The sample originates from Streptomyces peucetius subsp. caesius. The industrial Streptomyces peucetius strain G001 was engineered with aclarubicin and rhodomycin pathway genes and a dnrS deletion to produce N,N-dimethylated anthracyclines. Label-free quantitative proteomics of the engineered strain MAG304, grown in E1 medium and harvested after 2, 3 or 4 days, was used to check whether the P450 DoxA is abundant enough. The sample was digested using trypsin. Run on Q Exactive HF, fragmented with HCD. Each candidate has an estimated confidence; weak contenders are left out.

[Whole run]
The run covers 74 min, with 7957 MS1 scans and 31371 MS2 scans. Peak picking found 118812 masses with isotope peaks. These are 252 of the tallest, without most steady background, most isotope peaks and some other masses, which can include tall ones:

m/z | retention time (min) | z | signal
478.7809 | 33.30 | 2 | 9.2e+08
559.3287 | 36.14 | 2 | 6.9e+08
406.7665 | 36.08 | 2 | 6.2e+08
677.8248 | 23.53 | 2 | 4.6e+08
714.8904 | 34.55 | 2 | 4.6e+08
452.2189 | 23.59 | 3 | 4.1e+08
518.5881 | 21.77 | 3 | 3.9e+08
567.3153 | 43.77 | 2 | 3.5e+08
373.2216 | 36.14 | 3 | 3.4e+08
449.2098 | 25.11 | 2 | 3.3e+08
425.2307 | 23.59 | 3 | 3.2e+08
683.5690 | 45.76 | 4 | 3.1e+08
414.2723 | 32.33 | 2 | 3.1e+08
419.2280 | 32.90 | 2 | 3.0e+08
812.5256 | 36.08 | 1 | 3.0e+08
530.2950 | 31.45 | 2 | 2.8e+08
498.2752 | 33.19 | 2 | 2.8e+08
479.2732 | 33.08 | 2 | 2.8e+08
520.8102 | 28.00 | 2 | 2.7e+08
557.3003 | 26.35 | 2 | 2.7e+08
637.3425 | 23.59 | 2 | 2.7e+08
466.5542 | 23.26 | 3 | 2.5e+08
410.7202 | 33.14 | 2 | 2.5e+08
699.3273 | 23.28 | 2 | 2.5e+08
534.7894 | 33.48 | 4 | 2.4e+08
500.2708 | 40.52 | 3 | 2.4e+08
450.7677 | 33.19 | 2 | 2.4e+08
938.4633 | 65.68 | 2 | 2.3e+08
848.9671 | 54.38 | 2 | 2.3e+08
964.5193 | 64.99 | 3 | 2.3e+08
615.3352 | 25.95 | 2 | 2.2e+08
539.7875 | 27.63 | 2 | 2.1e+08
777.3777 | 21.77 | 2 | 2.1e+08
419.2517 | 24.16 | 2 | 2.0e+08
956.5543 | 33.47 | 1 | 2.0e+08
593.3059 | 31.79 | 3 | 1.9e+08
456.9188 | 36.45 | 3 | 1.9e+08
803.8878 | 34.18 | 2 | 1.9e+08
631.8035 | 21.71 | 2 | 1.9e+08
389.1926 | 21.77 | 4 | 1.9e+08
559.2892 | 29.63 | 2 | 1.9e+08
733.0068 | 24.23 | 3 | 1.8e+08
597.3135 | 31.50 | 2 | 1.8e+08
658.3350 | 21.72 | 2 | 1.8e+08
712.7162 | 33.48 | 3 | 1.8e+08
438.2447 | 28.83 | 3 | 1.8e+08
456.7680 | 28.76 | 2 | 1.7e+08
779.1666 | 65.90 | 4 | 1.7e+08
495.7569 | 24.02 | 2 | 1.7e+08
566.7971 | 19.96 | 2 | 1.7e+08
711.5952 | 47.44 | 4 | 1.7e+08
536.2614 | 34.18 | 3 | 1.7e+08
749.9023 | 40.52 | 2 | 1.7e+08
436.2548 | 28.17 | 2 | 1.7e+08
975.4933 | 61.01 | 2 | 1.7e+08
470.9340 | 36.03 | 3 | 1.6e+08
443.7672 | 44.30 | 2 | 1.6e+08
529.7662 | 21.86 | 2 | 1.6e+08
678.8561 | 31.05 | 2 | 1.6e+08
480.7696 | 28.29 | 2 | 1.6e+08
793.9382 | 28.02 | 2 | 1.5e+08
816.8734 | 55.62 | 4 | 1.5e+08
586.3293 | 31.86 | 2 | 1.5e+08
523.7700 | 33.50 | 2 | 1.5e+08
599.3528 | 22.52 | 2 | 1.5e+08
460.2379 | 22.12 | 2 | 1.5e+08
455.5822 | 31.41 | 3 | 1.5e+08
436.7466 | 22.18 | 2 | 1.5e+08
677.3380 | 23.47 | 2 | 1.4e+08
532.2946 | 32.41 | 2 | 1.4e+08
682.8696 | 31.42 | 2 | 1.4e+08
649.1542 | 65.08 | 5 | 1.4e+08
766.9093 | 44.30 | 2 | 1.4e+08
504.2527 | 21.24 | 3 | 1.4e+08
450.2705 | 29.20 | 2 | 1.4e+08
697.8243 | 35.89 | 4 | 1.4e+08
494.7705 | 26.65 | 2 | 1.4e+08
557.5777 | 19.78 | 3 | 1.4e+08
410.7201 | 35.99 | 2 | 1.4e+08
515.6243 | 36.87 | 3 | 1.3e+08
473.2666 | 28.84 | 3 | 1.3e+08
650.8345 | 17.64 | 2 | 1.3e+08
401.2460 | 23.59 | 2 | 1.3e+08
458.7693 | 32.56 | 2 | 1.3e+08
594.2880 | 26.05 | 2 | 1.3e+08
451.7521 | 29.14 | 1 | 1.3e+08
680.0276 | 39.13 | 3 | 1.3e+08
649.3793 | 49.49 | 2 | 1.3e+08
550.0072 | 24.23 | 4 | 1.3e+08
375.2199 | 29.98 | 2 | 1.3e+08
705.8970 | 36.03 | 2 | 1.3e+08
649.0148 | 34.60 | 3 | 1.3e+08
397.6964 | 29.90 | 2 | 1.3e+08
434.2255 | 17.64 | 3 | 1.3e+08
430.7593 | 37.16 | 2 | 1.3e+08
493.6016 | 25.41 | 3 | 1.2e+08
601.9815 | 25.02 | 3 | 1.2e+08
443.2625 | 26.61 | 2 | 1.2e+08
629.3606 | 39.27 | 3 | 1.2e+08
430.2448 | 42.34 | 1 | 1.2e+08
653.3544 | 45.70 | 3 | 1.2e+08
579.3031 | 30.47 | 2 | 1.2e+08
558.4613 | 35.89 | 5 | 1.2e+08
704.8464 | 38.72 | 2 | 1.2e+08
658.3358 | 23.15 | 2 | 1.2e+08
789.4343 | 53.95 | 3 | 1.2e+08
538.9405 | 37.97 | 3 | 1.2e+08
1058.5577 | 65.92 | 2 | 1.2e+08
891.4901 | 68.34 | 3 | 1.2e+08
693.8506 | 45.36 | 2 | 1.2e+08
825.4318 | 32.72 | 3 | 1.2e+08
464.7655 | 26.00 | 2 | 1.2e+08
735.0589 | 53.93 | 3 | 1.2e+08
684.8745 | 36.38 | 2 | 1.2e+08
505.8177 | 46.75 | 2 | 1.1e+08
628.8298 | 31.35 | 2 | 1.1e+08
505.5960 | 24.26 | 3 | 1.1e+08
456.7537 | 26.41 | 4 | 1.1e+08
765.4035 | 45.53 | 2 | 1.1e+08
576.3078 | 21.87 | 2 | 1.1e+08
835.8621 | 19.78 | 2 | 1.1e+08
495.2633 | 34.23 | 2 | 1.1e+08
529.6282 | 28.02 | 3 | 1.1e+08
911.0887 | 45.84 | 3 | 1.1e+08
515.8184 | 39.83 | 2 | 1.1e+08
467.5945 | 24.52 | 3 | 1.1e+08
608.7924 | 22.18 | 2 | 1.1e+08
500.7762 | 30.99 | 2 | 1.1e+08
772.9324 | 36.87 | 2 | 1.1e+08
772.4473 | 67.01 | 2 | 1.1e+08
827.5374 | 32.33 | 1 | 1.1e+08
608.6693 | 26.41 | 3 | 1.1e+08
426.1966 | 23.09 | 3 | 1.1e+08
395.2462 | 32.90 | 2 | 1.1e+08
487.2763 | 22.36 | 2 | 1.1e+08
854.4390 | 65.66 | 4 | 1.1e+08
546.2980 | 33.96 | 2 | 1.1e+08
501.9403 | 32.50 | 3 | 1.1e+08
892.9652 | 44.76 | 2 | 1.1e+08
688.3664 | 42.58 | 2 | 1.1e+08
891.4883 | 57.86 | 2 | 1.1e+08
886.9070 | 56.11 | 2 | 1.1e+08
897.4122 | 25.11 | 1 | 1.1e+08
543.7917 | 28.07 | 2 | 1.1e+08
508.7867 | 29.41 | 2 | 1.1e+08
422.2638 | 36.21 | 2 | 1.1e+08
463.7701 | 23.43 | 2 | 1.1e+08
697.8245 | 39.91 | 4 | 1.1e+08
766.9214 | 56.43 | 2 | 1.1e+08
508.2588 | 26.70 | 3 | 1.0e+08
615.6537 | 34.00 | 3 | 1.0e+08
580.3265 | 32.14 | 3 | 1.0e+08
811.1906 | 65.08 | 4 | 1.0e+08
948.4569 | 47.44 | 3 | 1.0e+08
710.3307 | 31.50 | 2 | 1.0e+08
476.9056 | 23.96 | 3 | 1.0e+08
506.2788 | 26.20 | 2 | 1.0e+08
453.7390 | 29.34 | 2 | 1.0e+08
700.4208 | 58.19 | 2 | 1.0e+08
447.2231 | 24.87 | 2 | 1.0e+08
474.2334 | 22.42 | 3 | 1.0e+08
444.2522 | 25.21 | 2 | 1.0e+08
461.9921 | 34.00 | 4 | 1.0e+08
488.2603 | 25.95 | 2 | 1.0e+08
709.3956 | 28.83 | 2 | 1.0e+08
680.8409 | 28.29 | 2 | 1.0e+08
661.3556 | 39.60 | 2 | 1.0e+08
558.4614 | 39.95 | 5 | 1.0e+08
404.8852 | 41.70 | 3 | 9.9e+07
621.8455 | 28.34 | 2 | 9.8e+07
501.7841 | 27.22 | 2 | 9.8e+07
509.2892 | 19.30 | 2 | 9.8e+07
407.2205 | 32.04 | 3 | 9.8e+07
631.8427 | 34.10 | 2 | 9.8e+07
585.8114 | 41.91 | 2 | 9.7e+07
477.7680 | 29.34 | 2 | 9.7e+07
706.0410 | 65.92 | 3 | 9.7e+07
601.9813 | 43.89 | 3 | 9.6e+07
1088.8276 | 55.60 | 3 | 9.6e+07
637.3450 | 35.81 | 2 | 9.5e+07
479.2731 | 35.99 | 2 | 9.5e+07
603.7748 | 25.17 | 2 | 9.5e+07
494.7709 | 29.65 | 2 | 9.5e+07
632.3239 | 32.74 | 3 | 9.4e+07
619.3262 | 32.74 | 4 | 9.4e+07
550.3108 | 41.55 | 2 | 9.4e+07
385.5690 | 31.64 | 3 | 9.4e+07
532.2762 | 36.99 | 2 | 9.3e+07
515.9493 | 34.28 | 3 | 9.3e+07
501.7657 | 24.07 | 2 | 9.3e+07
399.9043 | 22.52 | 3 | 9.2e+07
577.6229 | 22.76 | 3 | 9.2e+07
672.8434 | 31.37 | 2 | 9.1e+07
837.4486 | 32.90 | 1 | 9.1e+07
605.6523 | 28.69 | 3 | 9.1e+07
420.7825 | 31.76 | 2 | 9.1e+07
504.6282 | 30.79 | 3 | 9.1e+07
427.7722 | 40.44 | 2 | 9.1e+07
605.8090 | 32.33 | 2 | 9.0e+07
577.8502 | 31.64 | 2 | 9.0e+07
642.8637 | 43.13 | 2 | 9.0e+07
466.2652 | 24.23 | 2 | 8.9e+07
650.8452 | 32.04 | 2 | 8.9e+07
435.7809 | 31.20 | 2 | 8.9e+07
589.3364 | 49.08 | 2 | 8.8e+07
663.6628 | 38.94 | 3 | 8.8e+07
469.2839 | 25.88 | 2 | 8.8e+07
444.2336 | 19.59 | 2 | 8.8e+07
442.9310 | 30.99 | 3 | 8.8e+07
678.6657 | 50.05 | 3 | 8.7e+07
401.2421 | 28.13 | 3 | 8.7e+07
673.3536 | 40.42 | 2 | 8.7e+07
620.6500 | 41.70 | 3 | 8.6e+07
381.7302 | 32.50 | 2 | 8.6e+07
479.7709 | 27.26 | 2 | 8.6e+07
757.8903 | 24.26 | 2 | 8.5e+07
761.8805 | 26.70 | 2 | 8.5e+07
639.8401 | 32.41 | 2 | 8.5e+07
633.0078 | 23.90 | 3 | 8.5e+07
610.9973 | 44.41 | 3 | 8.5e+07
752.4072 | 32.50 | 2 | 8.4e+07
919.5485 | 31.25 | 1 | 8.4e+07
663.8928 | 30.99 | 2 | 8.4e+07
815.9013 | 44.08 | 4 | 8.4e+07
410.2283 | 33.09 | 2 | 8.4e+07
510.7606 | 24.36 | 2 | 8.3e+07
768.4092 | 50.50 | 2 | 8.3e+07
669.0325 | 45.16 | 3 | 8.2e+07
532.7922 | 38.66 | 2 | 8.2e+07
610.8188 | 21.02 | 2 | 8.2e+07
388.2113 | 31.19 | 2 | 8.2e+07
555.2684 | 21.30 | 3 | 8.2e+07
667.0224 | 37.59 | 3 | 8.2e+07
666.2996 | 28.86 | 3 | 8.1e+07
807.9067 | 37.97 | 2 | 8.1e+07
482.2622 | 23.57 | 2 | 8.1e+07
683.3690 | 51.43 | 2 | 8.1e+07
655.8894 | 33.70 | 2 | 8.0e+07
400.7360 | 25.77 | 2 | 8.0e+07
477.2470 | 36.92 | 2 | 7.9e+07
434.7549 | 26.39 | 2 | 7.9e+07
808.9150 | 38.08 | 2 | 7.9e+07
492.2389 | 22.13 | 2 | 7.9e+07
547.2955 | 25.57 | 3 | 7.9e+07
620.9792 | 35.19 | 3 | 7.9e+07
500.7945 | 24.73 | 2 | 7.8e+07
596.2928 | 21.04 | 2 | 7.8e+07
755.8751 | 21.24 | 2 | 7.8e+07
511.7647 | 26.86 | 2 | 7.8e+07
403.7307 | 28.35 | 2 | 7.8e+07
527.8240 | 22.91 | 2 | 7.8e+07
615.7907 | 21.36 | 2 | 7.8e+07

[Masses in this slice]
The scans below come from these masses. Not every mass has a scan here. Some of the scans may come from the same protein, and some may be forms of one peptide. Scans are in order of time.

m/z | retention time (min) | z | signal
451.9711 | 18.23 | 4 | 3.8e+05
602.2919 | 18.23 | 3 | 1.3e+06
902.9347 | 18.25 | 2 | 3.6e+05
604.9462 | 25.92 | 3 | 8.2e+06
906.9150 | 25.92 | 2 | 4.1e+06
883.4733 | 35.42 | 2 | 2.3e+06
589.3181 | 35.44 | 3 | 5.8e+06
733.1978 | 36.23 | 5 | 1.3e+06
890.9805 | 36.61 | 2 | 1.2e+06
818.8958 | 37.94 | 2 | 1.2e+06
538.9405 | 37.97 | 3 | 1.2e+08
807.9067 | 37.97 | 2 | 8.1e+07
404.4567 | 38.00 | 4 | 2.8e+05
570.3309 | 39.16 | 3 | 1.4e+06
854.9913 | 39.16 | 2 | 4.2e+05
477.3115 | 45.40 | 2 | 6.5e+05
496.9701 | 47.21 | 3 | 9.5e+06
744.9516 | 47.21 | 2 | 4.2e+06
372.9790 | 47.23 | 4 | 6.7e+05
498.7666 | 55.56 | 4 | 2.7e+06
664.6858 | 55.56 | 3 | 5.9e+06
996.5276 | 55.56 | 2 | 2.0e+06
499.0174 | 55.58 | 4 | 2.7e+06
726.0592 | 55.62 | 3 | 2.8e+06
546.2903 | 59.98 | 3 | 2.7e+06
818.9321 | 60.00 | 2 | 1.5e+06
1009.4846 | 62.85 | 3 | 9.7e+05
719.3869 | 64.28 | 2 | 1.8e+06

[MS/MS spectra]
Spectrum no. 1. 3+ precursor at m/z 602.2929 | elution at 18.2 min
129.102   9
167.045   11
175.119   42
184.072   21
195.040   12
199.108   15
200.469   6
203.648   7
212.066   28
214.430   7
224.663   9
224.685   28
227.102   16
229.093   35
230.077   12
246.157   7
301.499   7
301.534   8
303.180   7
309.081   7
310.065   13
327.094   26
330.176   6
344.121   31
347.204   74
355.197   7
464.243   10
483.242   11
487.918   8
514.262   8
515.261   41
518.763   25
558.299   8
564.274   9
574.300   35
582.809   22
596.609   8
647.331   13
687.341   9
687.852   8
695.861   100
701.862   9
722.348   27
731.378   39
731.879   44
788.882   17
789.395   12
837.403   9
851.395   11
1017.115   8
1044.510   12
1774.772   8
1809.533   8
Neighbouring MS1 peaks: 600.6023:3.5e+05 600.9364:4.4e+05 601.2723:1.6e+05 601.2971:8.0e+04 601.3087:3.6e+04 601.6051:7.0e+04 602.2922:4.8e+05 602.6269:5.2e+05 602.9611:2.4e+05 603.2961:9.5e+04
Match: NNDAPEKASRPYDTAR
Probability correct: 0.99
Not ruled out: none close
What each peak is:
m/z 175.119: y1
m/z 199.108: PE-CO internal
m/z 212.066: b2-NH3
m/z 227.102: PE internal
m/z 229.093: b2
m/z 230.077: ND internal
m/z 246.157: y2
m/z 327.094: b3-NH3
m/z 330.176: y3-NH3
m/z 344.121: b3
m/z 347.204: y3
m/z 355.197: PEK internal
m/z 483.242: y8^2+
m/z 487.918: y13^3+
m/z 518.763: y9^2+
m/z 564.274: y15^3+
m/z 574.300: y10-NH3^2+
m/z 582.809: y10^2+
m/z 647.331: y11^2+
m/z 687.341: y12-NH3^2+
m/z 695.861: y12^2+
m/z 722.348: y6
m/z 731.378: y13^2+
m/z 731.879: y13^2+ isotope
m/z 837.403: y15-NH3^2+

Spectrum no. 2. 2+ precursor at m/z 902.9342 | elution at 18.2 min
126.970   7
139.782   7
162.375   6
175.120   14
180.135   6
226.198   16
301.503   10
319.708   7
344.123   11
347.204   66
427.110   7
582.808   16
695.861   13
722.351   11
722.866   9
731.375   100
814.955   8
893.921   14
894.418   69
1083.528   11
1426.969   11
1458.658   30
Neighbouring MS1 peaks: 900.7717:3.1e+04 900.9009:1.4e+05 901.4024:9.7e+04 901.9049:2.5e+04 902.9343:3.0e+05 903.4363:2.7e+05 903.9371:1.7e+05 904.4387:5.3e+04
Same neutral mass as scan 1, at another charge and at about the same time. Recurring here: that scan's b3, y1, y3, y6, y10^2+, y12^2+ and y13^2+.
Match: NNDAPEKASRPYDTAR
Probability correct: 0.90
Not ruled out: none close
What each peak is:
m/z 175.120: y1
m/z 344.123: b3
m/z 347.204: y3
m/z 582.808: y10^2+
m/z 695.861: y12^2+
m/z 722.351: y6
m/z 722.866: y13-NH3^2+
m/z 731.375: y13^2+
m/z 893.921: precursor-H2O^2+
m/z 894.418: precursor-NH3^2+
m/z 1083.528: b10
m/z 1458.658: b13

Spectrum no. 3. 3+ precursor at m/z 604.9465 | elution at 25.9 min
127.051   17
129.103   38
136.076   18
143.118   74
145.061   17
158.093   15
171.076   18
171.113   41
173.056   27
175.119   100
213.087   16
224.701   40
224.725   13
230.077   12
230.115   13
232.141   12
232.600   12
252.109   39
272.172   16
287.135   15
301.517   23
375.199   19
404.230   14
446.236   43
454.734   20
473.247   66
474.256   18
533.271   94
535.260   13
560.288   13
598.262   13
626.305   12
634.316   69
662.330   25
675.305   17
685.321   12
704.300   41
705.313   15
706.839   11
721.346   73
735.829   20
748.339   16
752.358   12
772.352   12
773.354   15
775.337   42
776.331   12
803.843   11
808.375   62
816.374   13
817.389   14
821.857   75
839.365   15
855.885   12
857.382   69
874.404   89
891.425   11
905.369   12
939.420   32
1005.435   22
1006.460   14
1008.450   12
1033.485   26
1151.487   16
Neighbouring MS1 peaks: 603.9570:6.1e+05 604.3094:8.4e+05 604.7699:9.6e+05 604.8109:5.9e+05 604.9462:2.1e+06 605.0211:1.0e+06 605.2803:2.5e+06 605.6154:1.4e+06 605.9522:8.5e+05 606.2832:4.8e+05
Match: VAGDRYPDMSSTSAARE
Probability correct: 0.99
Not ruled out: none close
What each peak is:
m/z 136.076: Imm-Y
m/z 143.118: a2
m/z 145.061: GD-CO internal
m/z 171.113: b2
m/z 173.056: GD internal
m/z 213.087: PD internal
m/z 230.115: SAA internal
m/z 287.135: y2-NH3
m/z 375.199: y3
m/z 446.236: y4
m/z 533.271: y5
m/z 634.316: y6
m/z 662.330: b6
m/z 675.305: b13-H2O^2+
m/z 721.346: y7
m/z 735.829: y13^2+
m/z 808.375: y8
m/z 821.857: y15^2+
m/z 857.382: y16^2+
m/z 874.404: b8
m/z 939.420: y9
m/z 1005.435: b9
m/z 1151.487: y11

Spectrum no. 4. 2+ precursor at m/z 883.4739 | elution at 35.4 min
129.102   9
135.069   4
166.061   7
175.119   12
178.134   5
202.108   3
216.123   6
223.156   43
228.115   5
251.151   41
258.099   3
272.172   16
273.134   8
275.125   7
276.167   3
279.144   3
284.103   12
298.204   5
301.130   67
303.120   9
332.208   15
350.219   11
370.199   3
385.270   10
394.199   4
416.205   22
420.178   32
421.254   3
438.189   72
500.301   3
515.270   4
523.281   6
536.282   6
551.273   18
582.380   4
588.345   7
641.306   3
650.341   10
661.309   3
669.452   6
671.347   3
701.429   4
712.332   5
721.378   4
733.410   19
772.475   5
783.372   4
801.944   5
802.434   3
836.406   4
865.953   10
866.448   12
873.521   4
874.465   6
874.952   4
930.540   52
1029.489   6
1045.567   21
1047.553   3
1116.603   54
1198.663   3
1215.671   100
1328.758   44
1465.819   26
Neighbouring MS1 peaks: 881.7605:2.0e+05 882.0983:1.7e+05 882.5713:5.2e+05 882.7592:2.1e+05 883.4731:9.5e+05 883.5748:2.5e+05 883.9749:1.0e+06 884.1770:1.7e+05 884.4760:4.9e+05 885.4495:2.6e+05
Match: YHHIVADGTAIAQITR
Probability correct: 0.99
Not ruled out: none close
What each peak is:
m/z 175.119: y1
m/z 223.156: HI-CO internal
m/z 251.151: HI internal
m/z 273.134: a2
m/z 275.125: HH internal
m/z 276.167: y2
m/z 301.130: b2
m/z 350.219: HIV internal
m/z 420.178: b3-H2O
m/z 421.254: HIVA internal
m/z 438.189: b3
m/z 523.281: y10^2+
m/z 551.273: b4
m/z 588.345: y5
m/z 650.341: b5
m/z 701.429: y6
m/z 721.378: b6
m/z 733.410: y14^2+
m/z 772.475: y7
m/z 801.944: y15^2+
m/z 836.406: b7
m/z 873.521: y8
m/z 874.465: precursor-H2O^2+
m/z 874.952: precursor-NH3^2+
m/z 930.540: y9
m/z 1045.567: y10
m/z 1116.603: y11
m/z 1215.671: y12
m/z 1328.758: y13
m/z 1465.819: y14

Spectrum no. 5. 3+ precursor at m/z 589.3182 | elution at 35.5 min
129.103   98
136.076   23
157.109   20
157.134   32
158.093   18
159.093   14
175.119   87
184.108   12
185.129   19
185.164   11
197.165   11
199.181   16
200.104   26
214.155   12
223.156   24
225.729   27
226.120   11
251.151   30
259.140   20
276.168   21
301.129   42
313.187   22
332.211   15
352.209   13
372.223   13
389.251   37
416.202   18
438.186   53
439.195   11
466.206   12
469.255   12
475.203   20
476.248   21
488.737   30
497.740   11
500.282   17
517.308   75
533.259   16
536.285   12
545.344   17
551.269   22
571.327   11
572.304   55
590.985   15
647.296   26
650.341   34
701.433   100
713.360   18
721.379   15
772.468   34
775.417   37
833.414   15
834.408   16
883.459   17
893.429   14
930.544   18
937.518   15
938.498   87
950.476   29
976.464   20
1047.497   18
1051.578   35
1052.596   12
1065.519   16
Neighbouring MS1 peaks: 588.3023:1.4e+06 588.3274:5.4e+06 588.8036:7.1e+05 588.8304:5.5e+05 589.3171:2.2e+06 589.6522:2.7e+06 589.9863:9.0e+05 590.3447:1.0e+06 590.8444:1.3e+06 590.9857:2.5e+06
Same neutral mass as scan 4, in a different charge state and at about the same time. The peaks in common include that scan's b4, b5, b6, y1, y2, y6, y7 and y9.
Match: YHHIVADGTAIAQITR
Probability correct: 0.99
Not ruled out: none close
What each peak is:
m/z 136.076: Imm-Y
m/z 157.109: y1-H2O
m/z 157.134: AI-CO internal
m/z 158.093: y1-NH3
m/z 175.119: y1
m/z 185.129: AI internal
m/z 200.104: AQ internal
m/z 223.156: HI-CO internal
m/z 251.151: HI internal
m/z 259.140: y2-NH3
m/z 276.168: y2
m/z 301.129: b2
m/z 313.187: IAQ internal
m/z 372.223: y3-NH3
m/z 389.251: y3
m/z 438.186: b3
m/z 488.737: b9-H2O^2+
m/z 497.740: b9^2+
m/z 500.282: y4-NH3
m/z 517.308: y4
m/z 533.259: b10^2+
m/z 551.269: b4
m/z 571.327: y5-NH3
m/z 650.341: b5
m/z 701.433: y6
m/z 721.379: b6
m/z 772.468: y7
m/z 893.429: b8
m/z 930.544: y9
m/z 976.464: b9-H2O
m/z 1047.497: b10-H2O
m/z 1065.519: b10

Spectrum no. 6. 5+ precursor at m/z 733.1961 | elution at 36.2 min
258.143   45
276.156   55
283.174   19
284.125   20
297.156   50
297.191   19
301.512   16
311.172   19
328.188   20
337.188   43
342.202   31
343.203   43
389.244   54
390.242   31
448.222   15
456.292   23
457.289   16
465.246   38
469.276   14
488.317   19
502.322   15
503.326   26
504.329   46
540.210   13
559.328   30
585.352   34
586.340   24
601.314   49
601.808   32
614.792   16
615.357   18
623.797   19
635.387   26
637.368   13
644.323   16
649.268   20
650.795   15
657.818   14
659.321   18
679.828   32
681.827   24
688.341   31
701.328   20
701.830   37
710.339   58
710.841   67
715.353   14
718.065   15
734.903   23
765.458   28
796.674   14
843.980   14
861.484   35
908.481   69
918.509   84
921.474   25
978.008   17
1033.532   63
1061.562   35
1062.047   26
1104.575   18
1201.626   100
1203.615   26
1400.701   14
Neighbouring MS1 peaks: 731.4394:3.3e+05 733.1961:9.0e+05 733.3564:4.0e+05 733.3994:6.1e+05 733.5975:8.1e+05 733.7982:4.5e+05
Match: AAPAPAPAQPAKPAATKPAPAAKADAQPADGPEFVTLR at M+1
Probability correct: 0.40
Not ruled out: AAPAPAPAQPAKPAATKPAPAAKADAQ(+0.98)PADGPEFVTLR, probability 0.30; AAPAPAPAQ(+0.98)PAKPAATKPAPAAKADAQPADGPEFVTLR, probability 0.15
What each peak is (best match):
m/z 283.174: a4
m/z 284.125: PAD internal
m/z 297.156: PAQ internal
m/z 297.191: PAK internal
m/z 311.172: b4
m/z 337.188: APAP internal
m/z 389.244: y3
m/z 465.246: PAPAQ internal
m/z 469.276: PAATK internal
m/z 488.317: y4
m/z 601.314: y11^2+
m/z 635.387: y5
m/z 861.484: y7
m/z 918.509: y8
m/z 1033.532: y9
m/z 1061.562: y21^2+
m/z 1104.575: y10
m/z 1201.626: y11
m/z 1400.701: y13

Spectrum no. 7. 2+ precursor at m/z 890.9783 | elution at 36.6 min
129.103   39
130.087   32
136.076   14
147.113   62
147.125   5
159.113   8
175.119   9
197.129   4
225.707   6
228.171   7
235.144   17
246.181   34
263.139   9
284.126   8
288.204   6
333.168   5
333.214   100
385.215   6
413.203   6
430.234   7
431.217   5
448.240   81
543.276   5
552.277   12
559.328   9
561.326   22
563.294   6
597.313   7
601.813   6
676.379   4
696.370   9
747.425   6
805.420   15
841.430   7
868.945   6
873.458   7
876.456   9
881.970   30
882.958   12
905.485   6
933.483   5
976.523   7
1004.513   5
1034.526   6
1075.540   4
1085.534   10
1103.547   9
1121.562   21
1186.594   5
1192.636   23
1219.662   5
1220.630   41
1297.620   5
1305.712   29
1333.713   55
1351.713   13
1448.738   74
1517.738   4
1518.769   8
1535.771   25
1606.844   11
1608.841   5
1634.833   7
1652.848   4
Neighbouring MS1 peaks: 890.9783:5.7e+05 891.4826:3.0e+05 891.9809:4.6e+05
Match: none found

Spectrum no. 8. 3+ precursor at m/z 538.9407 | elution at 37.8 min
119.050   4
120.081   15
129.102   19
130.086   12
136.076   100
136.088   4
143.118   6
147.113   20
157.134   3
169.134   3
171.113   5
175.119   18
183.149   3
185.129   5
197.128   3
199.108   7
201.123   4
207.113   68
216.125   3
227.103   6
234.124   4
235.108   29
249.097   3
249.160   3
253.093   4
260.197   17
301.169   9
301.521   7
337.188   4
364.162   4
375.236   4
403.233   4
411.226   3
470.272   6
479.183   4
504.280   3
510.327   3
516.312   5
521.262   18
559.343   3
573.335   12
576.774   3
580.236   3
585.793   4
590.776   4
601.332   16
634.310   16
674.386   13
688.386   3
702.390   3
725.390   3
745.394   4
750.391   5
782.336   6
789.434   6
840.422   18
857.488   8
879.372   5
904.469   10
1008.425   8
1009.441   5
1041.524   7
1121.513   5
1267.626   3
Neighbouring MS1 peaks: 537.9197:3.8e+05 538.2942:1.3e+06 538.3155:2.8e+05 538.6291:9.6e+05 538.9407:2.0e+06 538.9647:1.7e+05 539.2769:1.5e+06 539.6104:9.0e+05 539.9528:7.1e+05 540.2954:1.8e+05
Match: AYLPEHDTEGLEIK
Probability correct: 0.99
Not ruled out: none close
What each peak is:
m/z 129.102: y1-H2O
m/z 130.086: y1-NH3
m/z 136.076: Imm-Y
m/z 143.118: GL-CO internal
m/z 147.113: y1
m/z 171.113: GL internal
m/z 199.108: PE-CO internal
m/z 207.113: a2
m/z 227.103: PE internal
m/z 235.108: b2
m/z 253.093: HD internal
m/z 260.197: y2
m/z 364.162: PEH internal
m/z 521.262: y9^2+
m/z 559.343: y5
m/z 576.774: y10-H2O^2+
m/z 580.236: PEHDT internal
m/z 585.793: y10^2+
m/z 634.310: y11^2+
m/z 688.386: y6
m/z 789.434: y7
m/z 904.469: y8
m/z 1041.524: y9
m/z 1267.626: y11
Probably mixed in: LRAEPSADVTGLVER, 3+, precursor 538.30. Ions: y1 175.119, b4 470.272, y4 516.312, y5 573.335, y6 674.386, b7 725.390, b8 840.422

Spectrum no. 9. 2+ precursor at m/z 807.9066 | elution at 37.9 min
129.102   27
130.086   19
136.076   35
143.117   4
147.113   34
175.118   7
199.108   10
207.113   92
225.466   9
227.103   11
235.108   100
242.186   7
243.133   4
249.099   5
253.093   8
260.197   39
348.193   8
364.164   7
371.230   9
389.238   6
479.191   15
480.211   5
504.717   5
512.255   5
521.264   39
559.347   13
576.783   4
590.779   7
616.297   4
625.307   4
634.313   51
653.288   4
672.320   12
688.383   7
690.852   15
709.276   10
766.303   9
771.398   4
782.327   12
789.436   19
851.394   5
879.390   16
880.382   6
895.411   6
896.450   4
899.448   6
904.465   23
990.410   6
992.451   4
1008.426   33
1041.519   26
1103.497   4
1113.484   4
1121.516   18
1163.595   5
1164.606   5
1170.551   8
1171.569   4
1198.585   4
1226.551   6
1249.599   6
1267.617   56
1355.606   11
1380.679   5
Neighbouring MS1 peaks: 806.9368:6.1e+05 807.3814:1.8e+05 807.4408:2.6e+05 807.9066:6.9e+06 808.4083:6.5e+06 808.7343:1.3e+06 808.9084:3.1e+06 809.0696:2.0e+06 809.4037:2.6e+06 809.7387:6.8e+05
Same neutral mass as scan 8, at another charge and at about the same time. Shared peaks include that scan's y5, y6, y7, y8, y9, y9^2+, y11 and y11^2+.
Match: AYLPEHDTEGLEIK
Probability correct: 0.99
Not ruled out: none close
What each peak is:
m/z 129.102: y1-H2O
m/z 130.086: y1-NH3
m/z 136.076: Imm-Y
m/z 147.113: y1
m/z 199.108: PE-CO internal
m/z 207.113: a2
m/z 227.103: PE internal
m/z 235.108: b2
m/z 242.186: y2-H2O
m/z 243.133: LE internal
m/z 253.093: HD internal
m/z 260.197: y2
m/z 348.193: b3
m/z 364.164: PEH internal
m/z 371.230: y3-H2O
m/z 389.238: y3
m/z 479.191: PEHD internal
m/z 512.255: y9-H2O^2+
m/z 521.264: y9^2+
m/z 559.347: y5
m/z 576.783: y10-H2O^2+
m/z 625.307: y11-H2O^2+
m/z 634.313: y11^2+
m/z 688.383: y6
m/z 690.852: y12^2+
m/z 709.276: PEHDTE internal
m/z 789.436: y7
m/z 904.465: y8
m/z 1041.519: y9
m/z 1113.484: b10
m/z 1170.551: y10
m/z 1226.551: b11
m/z 1249.599: y11-H2O
m/z 1267.617: y11
m/z 1355.606: b12
m/z 1380.679: y12

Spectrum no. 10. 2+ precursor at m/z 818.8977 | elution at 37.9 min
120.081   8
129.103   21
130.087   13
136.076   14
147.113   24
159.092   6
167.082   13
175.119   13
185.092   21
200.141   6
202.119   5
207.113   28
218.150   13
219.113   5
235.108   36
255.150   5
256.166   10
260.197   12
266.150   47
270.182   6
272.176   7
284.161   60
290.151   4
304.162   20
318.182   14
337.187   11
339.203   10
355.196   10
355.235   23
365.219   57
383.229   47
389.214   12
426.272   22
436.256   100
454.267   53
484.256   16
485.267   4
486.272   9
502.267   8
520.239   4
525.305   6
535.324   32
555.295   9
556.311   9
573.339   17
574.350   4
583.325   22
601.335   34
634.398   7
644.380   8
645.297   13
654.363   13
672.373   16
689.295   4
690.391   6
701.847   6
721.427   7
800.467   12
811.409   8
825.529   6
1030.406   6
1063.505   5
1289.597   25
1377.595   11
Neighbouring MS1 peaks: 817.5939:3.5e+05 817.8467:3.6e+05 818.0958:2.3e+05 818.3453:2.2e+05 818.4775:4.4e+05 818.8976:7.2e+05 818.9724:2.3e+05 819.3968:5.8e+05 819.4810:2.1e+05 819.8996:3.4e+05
Match: AYLPEHDTEGLEIK plus a sodium ion in place of a proton (+21.982 Da), site not determined
Probability correct: 0.40
Not ruled out: none close
What each peak is:
m/z 129.103: y1-H2O
m/z 130.087: y1-NH3
m/z 136.076: Imm-Y
m/z 147.113: y1
m/z 207.113: a2
m/z 235.108: b2
m/z 260.197: y2
m/z 689.295: b12^2+
m/z 701.847: y12^2+
m/z 1063.505: y9
m/z 1289.597: y11
m/z 1377.595: b12

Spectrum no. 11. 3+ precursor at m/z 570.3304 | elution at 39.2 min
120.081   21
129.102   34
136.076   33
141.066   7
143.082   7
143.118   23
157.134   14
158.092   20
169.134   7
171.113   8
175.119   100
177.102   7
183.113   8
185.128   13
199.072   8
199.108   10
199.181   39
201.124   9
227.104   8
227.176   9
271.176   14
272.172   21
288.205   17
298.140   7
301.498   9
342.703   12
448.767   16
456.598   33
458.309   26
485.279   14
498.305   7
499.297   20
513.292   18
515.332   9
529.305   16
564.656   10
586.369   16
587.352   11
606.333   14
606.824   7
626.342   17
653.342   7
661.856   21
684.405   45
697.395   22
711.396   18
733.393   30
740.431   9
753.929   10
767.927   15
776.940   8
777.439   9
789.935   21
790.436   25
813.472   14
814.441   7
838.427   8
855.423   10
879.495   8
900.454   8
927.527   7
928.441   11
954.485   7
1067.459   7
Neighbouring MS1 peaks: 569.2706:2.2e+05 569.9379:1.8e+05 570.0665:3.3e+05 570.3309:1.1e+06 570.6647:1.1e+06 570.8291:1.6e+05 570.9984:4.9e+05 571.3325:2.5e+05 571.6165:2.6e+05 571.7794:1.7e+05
Match: LLDRIEREPEAVLR
Probability correct: 0.99
Not ruled out: none close
What each peak is:
m/z 143.118: AV-CO internal
m/z 158.092: y1-NH3
m/z 171.113: AV internal
m/z 175.119: y1
m/z 199.108: EP-CO internal
m/z 199.181: a2
m/z 227.104: EP internal
m/z 227.176: b2
m/z 271.176: y2-NH3
m/z 288.205: y2
m/z 298.140: PEA internal
m/z 342.703: y6^2+
m/z 448.767: b7^2+
m/z 456.598: y11^3+
m/z 458.309: y4
m/z 485.279: y8^2+
m/z 498.305: b4
m/z 513.292: b8^2+
m/z 564.656: precursor-NH3^3+
m/z 587.352: y5
m/z 626.342: b10^2+
m/z 653.342: b11-NH3^2+
m/z 661.856: b11^2+
m/z 684.405: y6
m/z 711.396: b12^2+
m/z 733.393: y12-NH3^2+
m/z 740.431: b6
m/z 767.927: b13^2+
m/z 789.935: y13-NH3^2+
m/z 790.436: y13-NH3^2+ isotope

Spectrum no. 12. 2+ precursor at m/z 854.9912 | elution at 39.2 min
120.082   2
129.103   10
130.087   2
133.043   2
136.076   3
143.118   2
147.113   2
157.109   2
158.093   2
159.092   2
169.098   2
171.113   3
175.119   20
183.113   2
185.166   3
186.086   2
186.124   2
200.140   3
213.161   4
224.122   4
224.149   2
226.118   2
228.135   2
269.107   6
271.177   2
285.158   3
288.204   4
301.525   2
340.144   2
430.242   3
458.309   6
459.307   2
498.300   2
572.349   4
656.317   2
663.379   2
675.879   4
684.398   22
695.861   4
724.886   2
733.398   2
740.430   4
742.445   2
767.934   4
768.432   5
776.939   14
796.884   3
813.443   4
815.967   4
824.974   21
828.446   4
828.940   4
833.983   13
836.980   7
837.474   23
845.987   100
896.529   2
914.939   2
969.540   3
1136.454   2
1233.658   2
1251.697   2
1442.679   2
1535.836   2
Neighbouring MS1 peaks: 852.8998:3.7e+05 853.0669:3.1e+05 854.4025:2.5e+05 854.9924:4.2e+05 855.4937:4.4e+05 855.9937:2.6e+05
The same neutral mass as scan 11, at another charge and at about the same time. Shared peaks include that scan's b4, b6, b13^2+, y1, y2, y4 and y6.
Match: LLDRIEREPEAVLR
Probability correct: 0.99
Not ruled out: none close
What each peak is:
m/z 143.118: AV-CO internal
m/z 157.109: y1-H2O
m/z 158.093: y1-NH3
m/z 171.113: AV internal
m/z 175.119: y1
m/z 185.166: VL-CO internal
m/z 213.161: VL internal
m/z 271.177: y2-NH3
m/z 288.204: y2
m/z 458.309: y4
m/z 498.300: b4
m/z 675.879: y11-NH3^2+
m/z 684.398: y6
m/z 733.398: y12-NH3^2+
m/z 740.430: b6
m/z 767.934: b13^2+
m/z 768.432: b13^2+ isotope
m/z 813.443: y7
m/z 845.987: precursor-H2O^2+
m/z 896.529: b7
m/z 969.540: y8
m/z 1233.658: b10-H2O

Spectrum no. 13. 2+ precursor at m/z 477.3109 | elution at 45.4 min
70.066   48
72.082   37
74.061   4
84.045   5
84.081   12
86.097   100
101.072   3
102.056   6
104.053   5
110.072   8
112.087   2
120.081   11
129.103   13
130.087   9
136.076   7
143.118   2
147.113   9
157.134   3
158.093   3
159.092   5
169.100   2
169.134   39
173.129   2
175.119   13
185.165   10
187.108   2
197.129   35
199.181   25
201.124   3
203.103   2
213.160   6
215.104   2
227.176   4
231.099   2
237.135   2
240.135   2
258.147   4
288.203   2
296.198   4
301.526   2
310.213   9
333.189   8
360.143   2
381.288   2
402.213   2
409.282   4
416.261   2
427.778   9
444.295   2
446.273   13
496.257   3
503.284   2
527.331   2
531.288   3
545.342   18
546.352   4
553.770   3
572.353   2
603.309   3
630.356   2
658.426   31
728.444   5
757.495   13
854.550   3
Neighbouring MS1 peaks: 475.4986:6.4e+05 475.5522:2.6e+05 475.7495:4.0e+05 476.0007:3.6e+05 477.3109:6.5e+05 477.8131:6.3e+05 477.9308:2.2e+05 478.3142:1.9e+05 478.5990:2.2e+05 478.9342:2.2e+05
Match: VPVLVLSAR
Probability correct: 0.99
Not ruled out: none close
What each peak is:
m/z 70.066: Imm-P
m/z 72.082: Imm-V
m/z 86.097: Imm-L/I
m/z 112.087: Imm-R-NH3
m/z 158.093: y1-NH3
m/z 169.134: a2
m/z 173.129: LS-CO internal
m/z 175.119: y1
m/z 185.165: VL-CO internal
m/z 197.129: b2
m/z 201.124: LS internal
m/z 213.160: VL internal
m/z 296.198: b3
m/z 310.213: PVL internal
m/z 333.189: y3
m/z 381.288: a4
m/z 409.282: b4
m/z 427.778: y8^2+
m/z 446.273: y4
m/z 527.331: y5-H2O
m/z 545.342: y5
m/z 658.426: y6
m/z 757.495: y7
m/z 854.550: y8

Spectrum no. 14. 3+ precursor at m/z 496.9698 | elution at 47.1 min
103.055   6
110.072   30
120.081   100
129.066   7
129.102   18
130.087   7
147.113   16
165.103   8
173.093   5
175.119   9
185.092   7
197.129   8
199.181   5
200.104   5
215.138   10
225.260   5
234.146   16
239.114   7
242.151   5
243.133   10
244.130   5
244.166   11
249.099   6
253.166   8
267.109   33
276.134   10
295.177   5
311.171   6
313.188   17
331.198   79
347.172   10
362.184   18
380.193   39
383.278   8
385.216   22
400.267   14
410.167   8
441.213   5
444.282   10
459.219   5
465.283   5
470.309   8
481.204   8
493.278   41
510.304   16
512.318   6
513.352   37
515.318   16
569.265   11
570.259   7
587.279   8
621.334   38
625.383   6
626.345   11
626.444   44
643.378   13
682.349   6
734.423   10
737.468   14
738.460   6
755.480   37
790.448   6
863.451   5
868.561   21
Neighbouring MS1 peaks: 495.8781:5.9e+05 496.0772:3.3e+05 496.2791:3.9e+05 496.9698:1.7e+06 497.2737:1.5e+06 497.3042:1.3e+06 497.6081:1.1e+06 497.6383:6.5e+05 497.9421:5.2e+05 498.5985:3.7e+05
Match: HEILQLELLRPK
Probability correct: 0.99
Not ruled out: none close
What each peak is:
m/z 110.072: Imm-H
m/z 129.102: y1-H2O
m/z 130.087: y1-NH3
m/z 147.113: y1
m/z 215.138: EI-CO internal
m/z 239.114: a2
m/z 242.151: LQ internal
m/z 243.133: EI internal
m/z 244.166: y2
m/z 249.099: b2-H2O
m/z 267.109: b2
m/z 311.171: b5^2+
m/z 362.184: b3-H2O
m/z 380.193: b3
m/z 383.278: LLR internal
m/z 400.267: y3
m/z 465.283: a4
m/z 493.278: b4
m/z 512.318: ELLR internal
m/z 513.352: y4
m/z 621.334: b5
m/z 734.423: b6
m/z 737.468: y6-H2O
m/z 755.480: y6
m/z 868.561: y7

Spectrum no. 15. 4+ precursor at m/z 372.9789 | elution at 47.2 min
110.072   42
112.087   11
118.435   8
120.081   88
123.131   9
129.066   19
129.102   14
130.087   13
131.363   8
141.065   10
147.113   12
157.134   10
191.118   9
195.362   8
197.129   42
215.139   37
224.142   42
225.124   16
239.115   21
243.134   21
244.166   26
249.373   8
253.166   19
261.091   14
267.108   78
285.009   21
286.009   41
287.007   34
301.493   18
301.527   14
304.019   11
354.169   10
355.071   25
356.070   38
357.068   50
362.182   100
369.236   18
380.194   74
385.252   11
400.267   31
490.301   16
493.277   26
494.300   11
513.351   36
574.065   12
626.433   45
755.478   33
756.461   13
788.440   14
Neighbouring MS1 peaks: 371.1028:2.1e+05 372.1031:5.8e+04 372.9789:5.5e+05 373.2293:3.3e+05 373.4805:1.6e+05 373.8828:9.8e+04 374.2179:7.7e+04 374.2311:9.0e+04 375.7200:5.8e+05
The same neutral mass as scan 14, in a different charge state and at about the same time. The peaks in common include scan 14's b2, b3, b4, y1, y2, y3, y4 and y6.
Match: HEILQLELLRPK
Probability correct: 0.99
Not ruled out: none close
What each peak is:
m/z 110.072: Imm-H
m/z 112.087: Imm-R-NH3
m/z 129.102: y1-H2O
m/z 130.087: y1-NH3
m/z 147.113: y1
m/z 215.139: EI-CO internal
m/z 225.124: EI-H2O internal
m/z 239.115: a2
m/z 243.134: EI internal
m/z 244.166: y2
m/z 267.108: b2
m/z 362.182: b3-H2O
m/z 369.236: y6-H2O^2+
m/z 380.194: b3
m/z 400.267: y3
m/z 490.301: y8-NH3^2+
m/z 493.277: b4
m/z 513.351: y4
m/z 626.433: y5
m/z 755.478: y6

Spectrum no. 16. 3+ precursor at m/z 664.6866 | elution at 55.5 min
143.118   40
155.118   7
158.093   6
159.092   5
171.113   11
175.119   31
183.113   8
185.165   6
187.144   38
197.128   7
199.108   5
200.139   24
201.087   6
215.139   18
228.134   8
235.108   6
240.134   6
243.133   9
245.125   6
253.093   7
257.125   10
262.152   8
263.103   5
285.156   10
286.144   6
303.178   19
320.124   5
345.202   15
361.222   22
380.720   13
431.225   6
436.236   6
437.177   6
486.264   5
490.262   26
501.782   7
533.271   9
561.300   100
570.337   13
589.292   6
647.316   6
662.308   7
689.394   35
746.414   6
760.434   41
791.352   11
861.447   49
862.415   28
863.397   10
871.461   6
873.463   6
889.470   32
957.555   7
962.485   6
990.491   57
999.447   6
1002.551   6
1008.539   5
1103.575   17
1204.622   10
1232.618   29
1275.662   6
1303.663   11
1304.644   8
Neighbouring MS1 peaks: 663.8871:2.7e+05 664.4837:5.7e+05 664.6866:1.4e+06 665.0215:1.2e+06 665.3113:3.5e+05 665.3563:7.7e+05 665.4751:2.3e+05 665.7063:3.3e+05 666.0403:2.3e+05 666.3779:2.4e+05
Match: TIDRFLDELEAKAEVSR
Probability correct: 0.99
Not ruled out: none close
What each peak is:
m/z 158.093: y1-NH3
m/z 175.119: y1
m/z 187.144: a2
m/z 197.128: b2-H2O
m/z 200.139: AK internal
m/z 201.087: EA internal
m/z 215.139: b2
m/z 243.133: EL internal
m/z 245.125: y2-NH3
m/z 262.152: y2
m/z 345.202: y6^2+
m/z 361.222: y3
m/z 380.720: y7^2+
m/z 431.225: b7^2+
m/z 436.236: y8-H2O^2+
m/z 486.264: b4
m/z 490.262: y4
m/z 501.782: y9^2+
m/z 561.300: y5
m/z 689.394: y6
m/z 746.414: b6
m/z 760.434: y7
m/z 861.447: b7
m/z 871.461: y8-H2O
m/z 889.470: y8
m/z 990.491: b8
m/z 1002.551: y9
m/z 1103.575: b9
m/z 1204.622: a10
m/z 1232.618: b10
m/z 1275.662: a11
m/z 1303.663: b11

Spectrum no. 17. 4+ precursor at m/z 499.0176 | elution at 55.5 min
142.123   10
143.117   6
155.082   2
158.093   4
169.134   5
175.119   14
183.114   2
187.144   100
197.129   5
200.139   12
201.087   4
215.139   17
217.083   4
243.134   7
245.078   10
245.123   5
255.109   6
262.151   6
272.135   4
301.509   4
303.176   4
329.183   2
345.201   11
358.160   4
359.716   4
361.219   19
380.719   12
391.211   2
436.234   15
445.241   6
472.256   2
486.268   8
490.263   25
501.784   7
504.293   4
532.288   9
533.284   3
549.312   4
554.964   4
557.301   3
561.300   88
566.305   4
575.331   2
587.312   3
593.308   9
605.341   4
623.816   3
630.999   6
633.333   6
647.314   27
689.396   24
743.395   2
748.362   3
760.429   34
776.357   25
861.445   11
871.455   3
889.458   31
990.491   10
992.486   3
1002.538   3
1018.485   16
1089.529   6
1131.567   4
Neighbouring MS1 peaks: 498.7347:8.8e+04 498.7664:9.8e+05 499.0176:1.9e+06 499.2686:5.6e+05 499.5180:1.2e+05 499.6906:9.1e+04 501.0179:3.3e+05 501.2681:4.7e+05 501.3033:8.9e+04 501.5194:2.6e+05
Match: TIDRFLDELEAKAEVSR at M+1
Probability correct: 0.99
Not ruled out: none close
What each peak is:
m/z 158.093: y1-NH3
m/z 175.119: y1
m/z 187.144: a2
m/z 197.129: b2-H2O
m/z 200.139: AK internal
m/z 201.087: EA internal
m/z 215.139: b2
m/z 217.083: DE-CO internal
m/z 243.134: EL internal
m/z 245.078: DE internal
m/z 245.123: y2-NH3
m/z 262.151: y2
m/z 272.135: DR internal
m/z 329.183: EAK internal
m/z 345.201: y6^2+
m/z 358.160: LDE internal
m/z 361.219: y3
m/z 380.719: y7^2+
m/z 436.234: y8-H2O^2+
m/z 445.241: y8^2+
m/z 472.256: y4-H2O
m/z 486.268: b4
m/z 490.263: y4
m/z 501.784: y9^2+
m/z 532.288: IDRF internal
m/z 554.964: y14^3+
m/z 557.301: y10-H2O^2+
m/z 561.300: y5
m/z 566.305: y10^2+
m/z 593.308: y15^3+
m/z 605.341: a5
m/z 623.816: y11^2+
m/z 630.999: y16^3+
m/z 633.333: b5
m/z 689.396: y6
m/z 760.429: y7
m/z 861.445: b7
m/z 871.455: y8-H2O
m/z 990.491: b8

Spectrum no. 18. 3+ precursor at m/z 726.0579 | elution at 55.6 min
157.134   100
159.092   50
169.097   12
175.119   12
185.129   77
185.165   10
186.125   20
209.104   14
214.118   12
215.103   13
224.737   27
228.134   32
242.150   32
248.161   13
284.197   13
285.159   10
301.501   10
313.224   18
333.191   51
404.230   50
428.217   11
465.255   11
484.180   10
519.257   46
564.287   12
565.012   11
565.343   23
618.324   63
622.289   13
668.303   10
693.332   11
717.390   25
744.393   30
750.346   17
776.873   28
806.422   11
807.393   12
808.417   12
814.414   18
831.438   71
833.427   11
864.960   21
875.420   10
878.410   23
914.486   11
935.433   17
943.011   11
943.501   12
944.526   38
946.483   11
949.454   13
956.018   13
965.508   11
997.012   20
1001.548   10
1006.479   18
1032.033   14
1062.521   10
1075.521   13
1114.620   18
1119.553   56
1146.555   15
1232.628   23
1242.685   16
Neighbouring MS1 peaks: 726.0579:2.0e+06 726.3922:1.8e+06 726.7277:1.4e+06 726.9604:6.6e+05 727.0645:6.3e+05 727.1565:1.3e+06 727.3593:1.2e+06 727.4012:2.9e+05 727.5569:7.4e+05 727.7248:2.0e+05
Match: IAGVQAHEQGAGLINVVDAWK
Probability correct: 0.99
Not ruled out: none close
What each peak is:
m/z 157.134: a2
m/z 159.092: Imm-W
m/z 185.129: b2
m/z 186.125: NV-CO internal
m/z 209.104: AH internal
m/z 214.118: NV internal
m/z 215.103: VD internal
m/z 228.134: VQ internal
m/z 242.150: b3
m/z 284.197: GLI internal
m/z 333.191: y2
m/z 404.230: y3
m/z 428.217: NVVD internal
m/z 519.257: y4
m/z 618.324: y5
m/z 717.390: y6
m/z 806.422: b8
m/z 814.414: y7-NH3
m/z 831.438: y7
m/z 944.526: y8
m/z 1032.033: y20^2+
m/z 1062.521: b11
m/z 1114.620: y10
m/z 1119.553: b12
m/z 1232.628: b13
m/z 1242.685: y12

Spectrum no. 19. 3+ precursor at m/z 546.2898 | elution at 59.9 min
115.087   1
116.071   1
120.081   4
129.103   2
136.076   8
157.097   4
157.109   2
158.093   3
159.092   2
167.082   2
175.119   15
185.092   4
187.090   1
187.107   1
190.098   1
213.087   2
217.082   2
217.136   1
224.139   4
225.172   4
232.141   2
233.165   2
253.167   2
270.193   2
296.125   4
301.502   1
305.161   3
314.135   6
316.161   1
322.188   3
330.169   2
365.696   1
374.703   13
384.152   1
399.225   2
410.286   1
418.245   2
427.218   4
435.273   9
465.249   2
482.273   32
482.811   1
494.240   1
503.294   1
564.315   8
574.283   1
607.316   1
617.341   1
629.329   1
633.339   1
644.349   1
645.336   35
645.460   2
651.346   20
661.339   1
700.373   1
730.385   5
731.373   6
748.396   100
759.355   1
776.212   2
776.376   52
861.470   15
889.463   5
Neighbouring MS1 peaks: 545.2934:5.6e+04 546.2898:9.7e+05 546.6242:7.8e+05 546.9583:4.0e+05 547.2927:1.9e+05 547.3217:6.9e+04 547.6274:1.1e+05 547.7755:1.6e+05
Match: RLPDYMIPSELFR
Probability correct: 0.99
Not ruled out: none close
What each peak is:
m/z 120.081: Imm-F
m/z 136.076: Imm-Y
m/z 157.097: PS-CO internal
m/z 157.109: y1-H2O
m/z 158.093: y1-NH3
m/z 167.082: PS-H2O internal
m/z 175.119: y1
m/z 185.092: PS internal
m/z 213.087: PD internal
m/z 217.082: SE internal
m/z 253.167: b2-NH3
m/z 270.193: b2
m/z 296.125: PSE-H2O internal
m/z 305.161: y2-NH3
m/z 314.135: PSE internal
m/z 322.188: y2
m/z 365.696: y6-H2O^2+
m/z 374.703: y6^2+
m/z 418.245: y3-NH3
m/z 427.218: IPSE internal
m/z 435.273: y3
m/z 465.249: b4-NH3
m/z 482.273: b4
m/z 564.315: y4
m/z 617.341: a5
m/z 633.339: y5-H2O
m/z 645.336: b5
m/z 651.346: y5
m/z 730.385: y6-H2O
m/z 731.373: y6-NH3
m/z 748.396: y6
m/z 759.355: b6-NH3
m/z 776.376: b6
m/z 861.470: a7
m/z 889.463: b7

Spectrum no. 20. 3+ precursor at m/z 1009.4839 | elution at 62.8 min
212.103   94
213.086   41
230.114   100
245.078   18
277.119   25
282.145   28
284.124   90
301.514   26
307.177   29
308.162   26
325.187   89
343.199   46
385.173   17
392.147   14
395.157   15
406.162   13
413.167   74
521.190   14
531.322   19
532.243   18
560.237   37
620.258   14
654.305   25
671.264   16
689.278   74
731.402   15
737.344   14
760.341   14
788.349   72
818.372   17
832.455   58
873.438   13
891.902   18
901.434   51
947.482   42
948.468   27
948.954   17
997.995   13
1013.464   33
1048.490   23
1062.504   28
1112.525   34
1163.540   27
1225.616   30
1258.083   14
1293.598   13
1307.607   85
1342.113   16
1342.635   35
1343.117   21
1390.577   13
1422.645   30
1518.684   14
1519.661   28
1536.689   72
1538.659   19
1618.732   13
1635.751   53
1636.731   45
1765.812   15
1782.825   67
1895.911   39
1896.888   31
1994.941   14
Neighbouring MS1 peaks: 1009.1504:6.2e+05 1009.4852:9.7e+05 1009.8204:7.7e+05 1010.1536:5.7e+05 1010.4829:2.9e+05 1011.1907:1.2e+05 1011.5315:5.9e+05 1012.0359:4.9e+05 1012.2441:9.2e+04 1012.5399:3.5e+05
Match: QTLPADEFEVLFVNDGSTDDTAERLDK at M+1
Probability correct: 0.99
Not ruled out: none close
What each peak is:
m/z 212.103: b2-H2O
m/z 213.086: b2-NH3
m/z 230.114: b2
m/z 245.078: DE internal
m/z 277.119: EF internal
m/z 284.124: PAD internal
m/z 325.187: b3-H2O
m/z 343.199: b3
m/z 392.147: DEF internal
m/z 406.162: EFE internal
m/z 413.167: PADE internal
m/z 521.190: DEFE internal
m/z 531.322: y4
m/z 560.237: PADEF internal
m/z 654.305: y12^2+
m/z 689.278: PADEFE internal
m/z 731.402: y6
m/z 737.344: b7-H2O
m/z 760.341: y14-NH3^2+
m/z 818.372: y15^2+
m/z 832.455: y7
m/z 891.902: y16^2+
m/z 947.482: y8
m/z 948.468: y17^2+
m/z 997.995: y18^2+
m/z 1013.464: b9-H2O
m/z 1062.504: y9
m/z 1112.525: b10-H2O
m/z 1163.540: y10
m/z 1225.616: b11-H2O
m/z 1258.083: y22^2+
m/z 1293.598: y23^2+
m/z 1307.607: y12
m/z 1342.113: y24^2+
m/z 1422.645: y13
m/z 1518.684: y14-H2O
m/z 1519.661: y14-NH3
m/z 1536.689: y14
m/z 1618.732: y15-NH3
m/z 1635.751: y15
m/z 1765.812: y16-NH3
m/z 1782.825: y16
m/z 1895.911: y17
m/z 1994.941: y18

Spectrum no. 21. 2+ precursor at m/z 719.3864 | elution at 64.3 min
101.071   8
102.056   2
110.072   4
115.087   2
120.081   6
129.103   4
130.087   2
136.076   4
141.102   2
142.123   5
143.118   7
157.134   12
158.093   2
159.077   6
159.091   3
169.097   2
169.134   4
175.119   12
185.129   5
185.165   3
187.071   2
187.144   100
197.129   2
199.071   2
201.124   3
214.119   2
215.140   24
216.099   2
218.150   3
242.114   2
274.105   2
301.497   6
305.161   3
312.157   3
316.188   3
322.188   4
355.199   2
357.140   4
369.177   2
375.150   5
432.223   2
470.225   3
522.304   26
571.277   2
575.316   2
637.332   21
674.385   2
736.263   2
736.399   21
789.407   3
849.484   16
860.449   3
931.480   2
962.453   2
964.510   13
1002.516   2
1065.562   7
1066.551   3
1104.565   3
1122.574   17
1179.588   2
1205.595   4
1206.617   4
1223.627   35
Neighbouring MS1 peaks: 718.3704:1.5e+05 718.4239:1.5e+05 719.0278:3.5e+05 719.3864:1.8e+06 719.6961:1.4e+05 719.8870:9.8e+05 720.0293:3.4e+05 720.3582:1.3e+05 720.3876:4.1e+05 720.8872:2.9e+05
Match: TITGTDLVDSIFR
Probability correct: 0.99
Not ruled out: none close
What each peak is:
m/z 120.081: Imm-F
m/z 158.093: y1-NH3
m/z 159.077: TG internal
m/z 175.119: y1
m/z 187.144: a2
m/z 197.129: b2-H2O
m/z 201.124: SI internal
m/z 215.140: b2
m/z 274.105: GTD internal
m/z 305.161: y2-NH3
m/z 316.188: b3
m/z 322.188: y2
m/z 355.199: b4-H2O
m/z 375.150: TGTD internal
m/z 522.304: y4
m/z 571.277: b6-H2O
m/z 637.332: y5
m/z 736.399: y6
m/z 849.484: y7
m/z 964.510: y8
m/z 1065.562: y9
m/z 1104.565: y10-H2O
m/z 1122.574: y10
m/z 1223.627: y11
Probably mixed in: ATWTWPDGGALAAADVETLGR, 3+, precursor 720.03. Ions: y5 575.316, y6 674.385, y7 789.407, y8 860.449, y9 931.480, y10 1002.516

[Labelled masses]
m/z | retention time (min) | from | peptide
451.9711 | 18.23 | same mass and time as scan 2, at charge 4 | NNDAPEKASRPYDTAR
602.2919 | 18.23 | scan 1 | NNDAPEKASRPYDTAR
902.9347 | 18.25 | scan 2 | NNDAPEKASRPYDTAR
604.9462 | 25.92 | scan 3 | VAGDRYPDMSSTSAARE
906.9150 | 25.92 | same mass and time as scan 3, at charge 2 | VAGDRYPDMSSTSAARE
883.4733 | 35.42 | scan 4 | YHHIVADGTAIAQITR
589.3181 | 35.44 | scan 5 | YHHIVADGTAIAQITR
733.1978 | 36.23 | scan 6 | AAPAPAPAQPAKPAATKPAPAAKADAQPADGPEFVTLR at M+1 (uncertain)
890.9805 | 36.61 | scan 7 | unknown
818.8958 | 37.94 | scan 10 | AYLPEHDTEGLEIK plus a sodium ion in place of a proton (+21.982 Da), site not determined (only a guess)
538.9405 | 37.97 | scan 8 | AYLPEHDTEGLEIK
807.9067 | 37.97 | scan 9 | AYLPEHDTEGLEIK
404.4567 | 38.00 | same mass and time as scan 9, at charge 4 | AYLPEHDTEGLEIK
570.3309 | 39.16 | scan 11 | LLDRIEREPEAVLR
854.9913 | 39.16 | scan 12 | LLDRIEREPEAVLR
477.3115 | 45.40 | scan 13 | VPVLVLSAR
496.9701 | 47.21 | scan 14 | HEILQLELLRPK
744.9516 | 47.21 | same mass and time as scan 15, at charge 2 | HEILQLELLRPK
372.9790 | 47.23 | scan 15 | HEILQLELLRPK
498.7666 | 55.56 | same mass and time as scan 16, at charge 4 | TIDRFLDELEAKAEVSR
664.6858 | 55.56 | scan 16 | TIDRFLDELEAKAEVSR
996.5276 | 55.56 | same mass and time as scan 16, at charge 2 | TIDRFLDELEAKAEVSR
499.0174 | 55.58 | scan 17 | TIDRFLDELEAKAEVSR at M+1
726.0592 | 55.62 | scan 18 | IAGVQAHEQGAGLINVVDAWK
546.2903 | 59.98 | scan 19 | RLPDYMIPSELFR
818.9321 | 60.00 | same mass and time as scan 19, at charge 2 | RLPDYMIPSELFR
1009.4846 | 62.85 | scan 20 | QTLPADEFEVLFVNDGSTDDTAERLDK at M+1
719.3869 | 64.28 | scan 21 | TITGTDLVDSIFR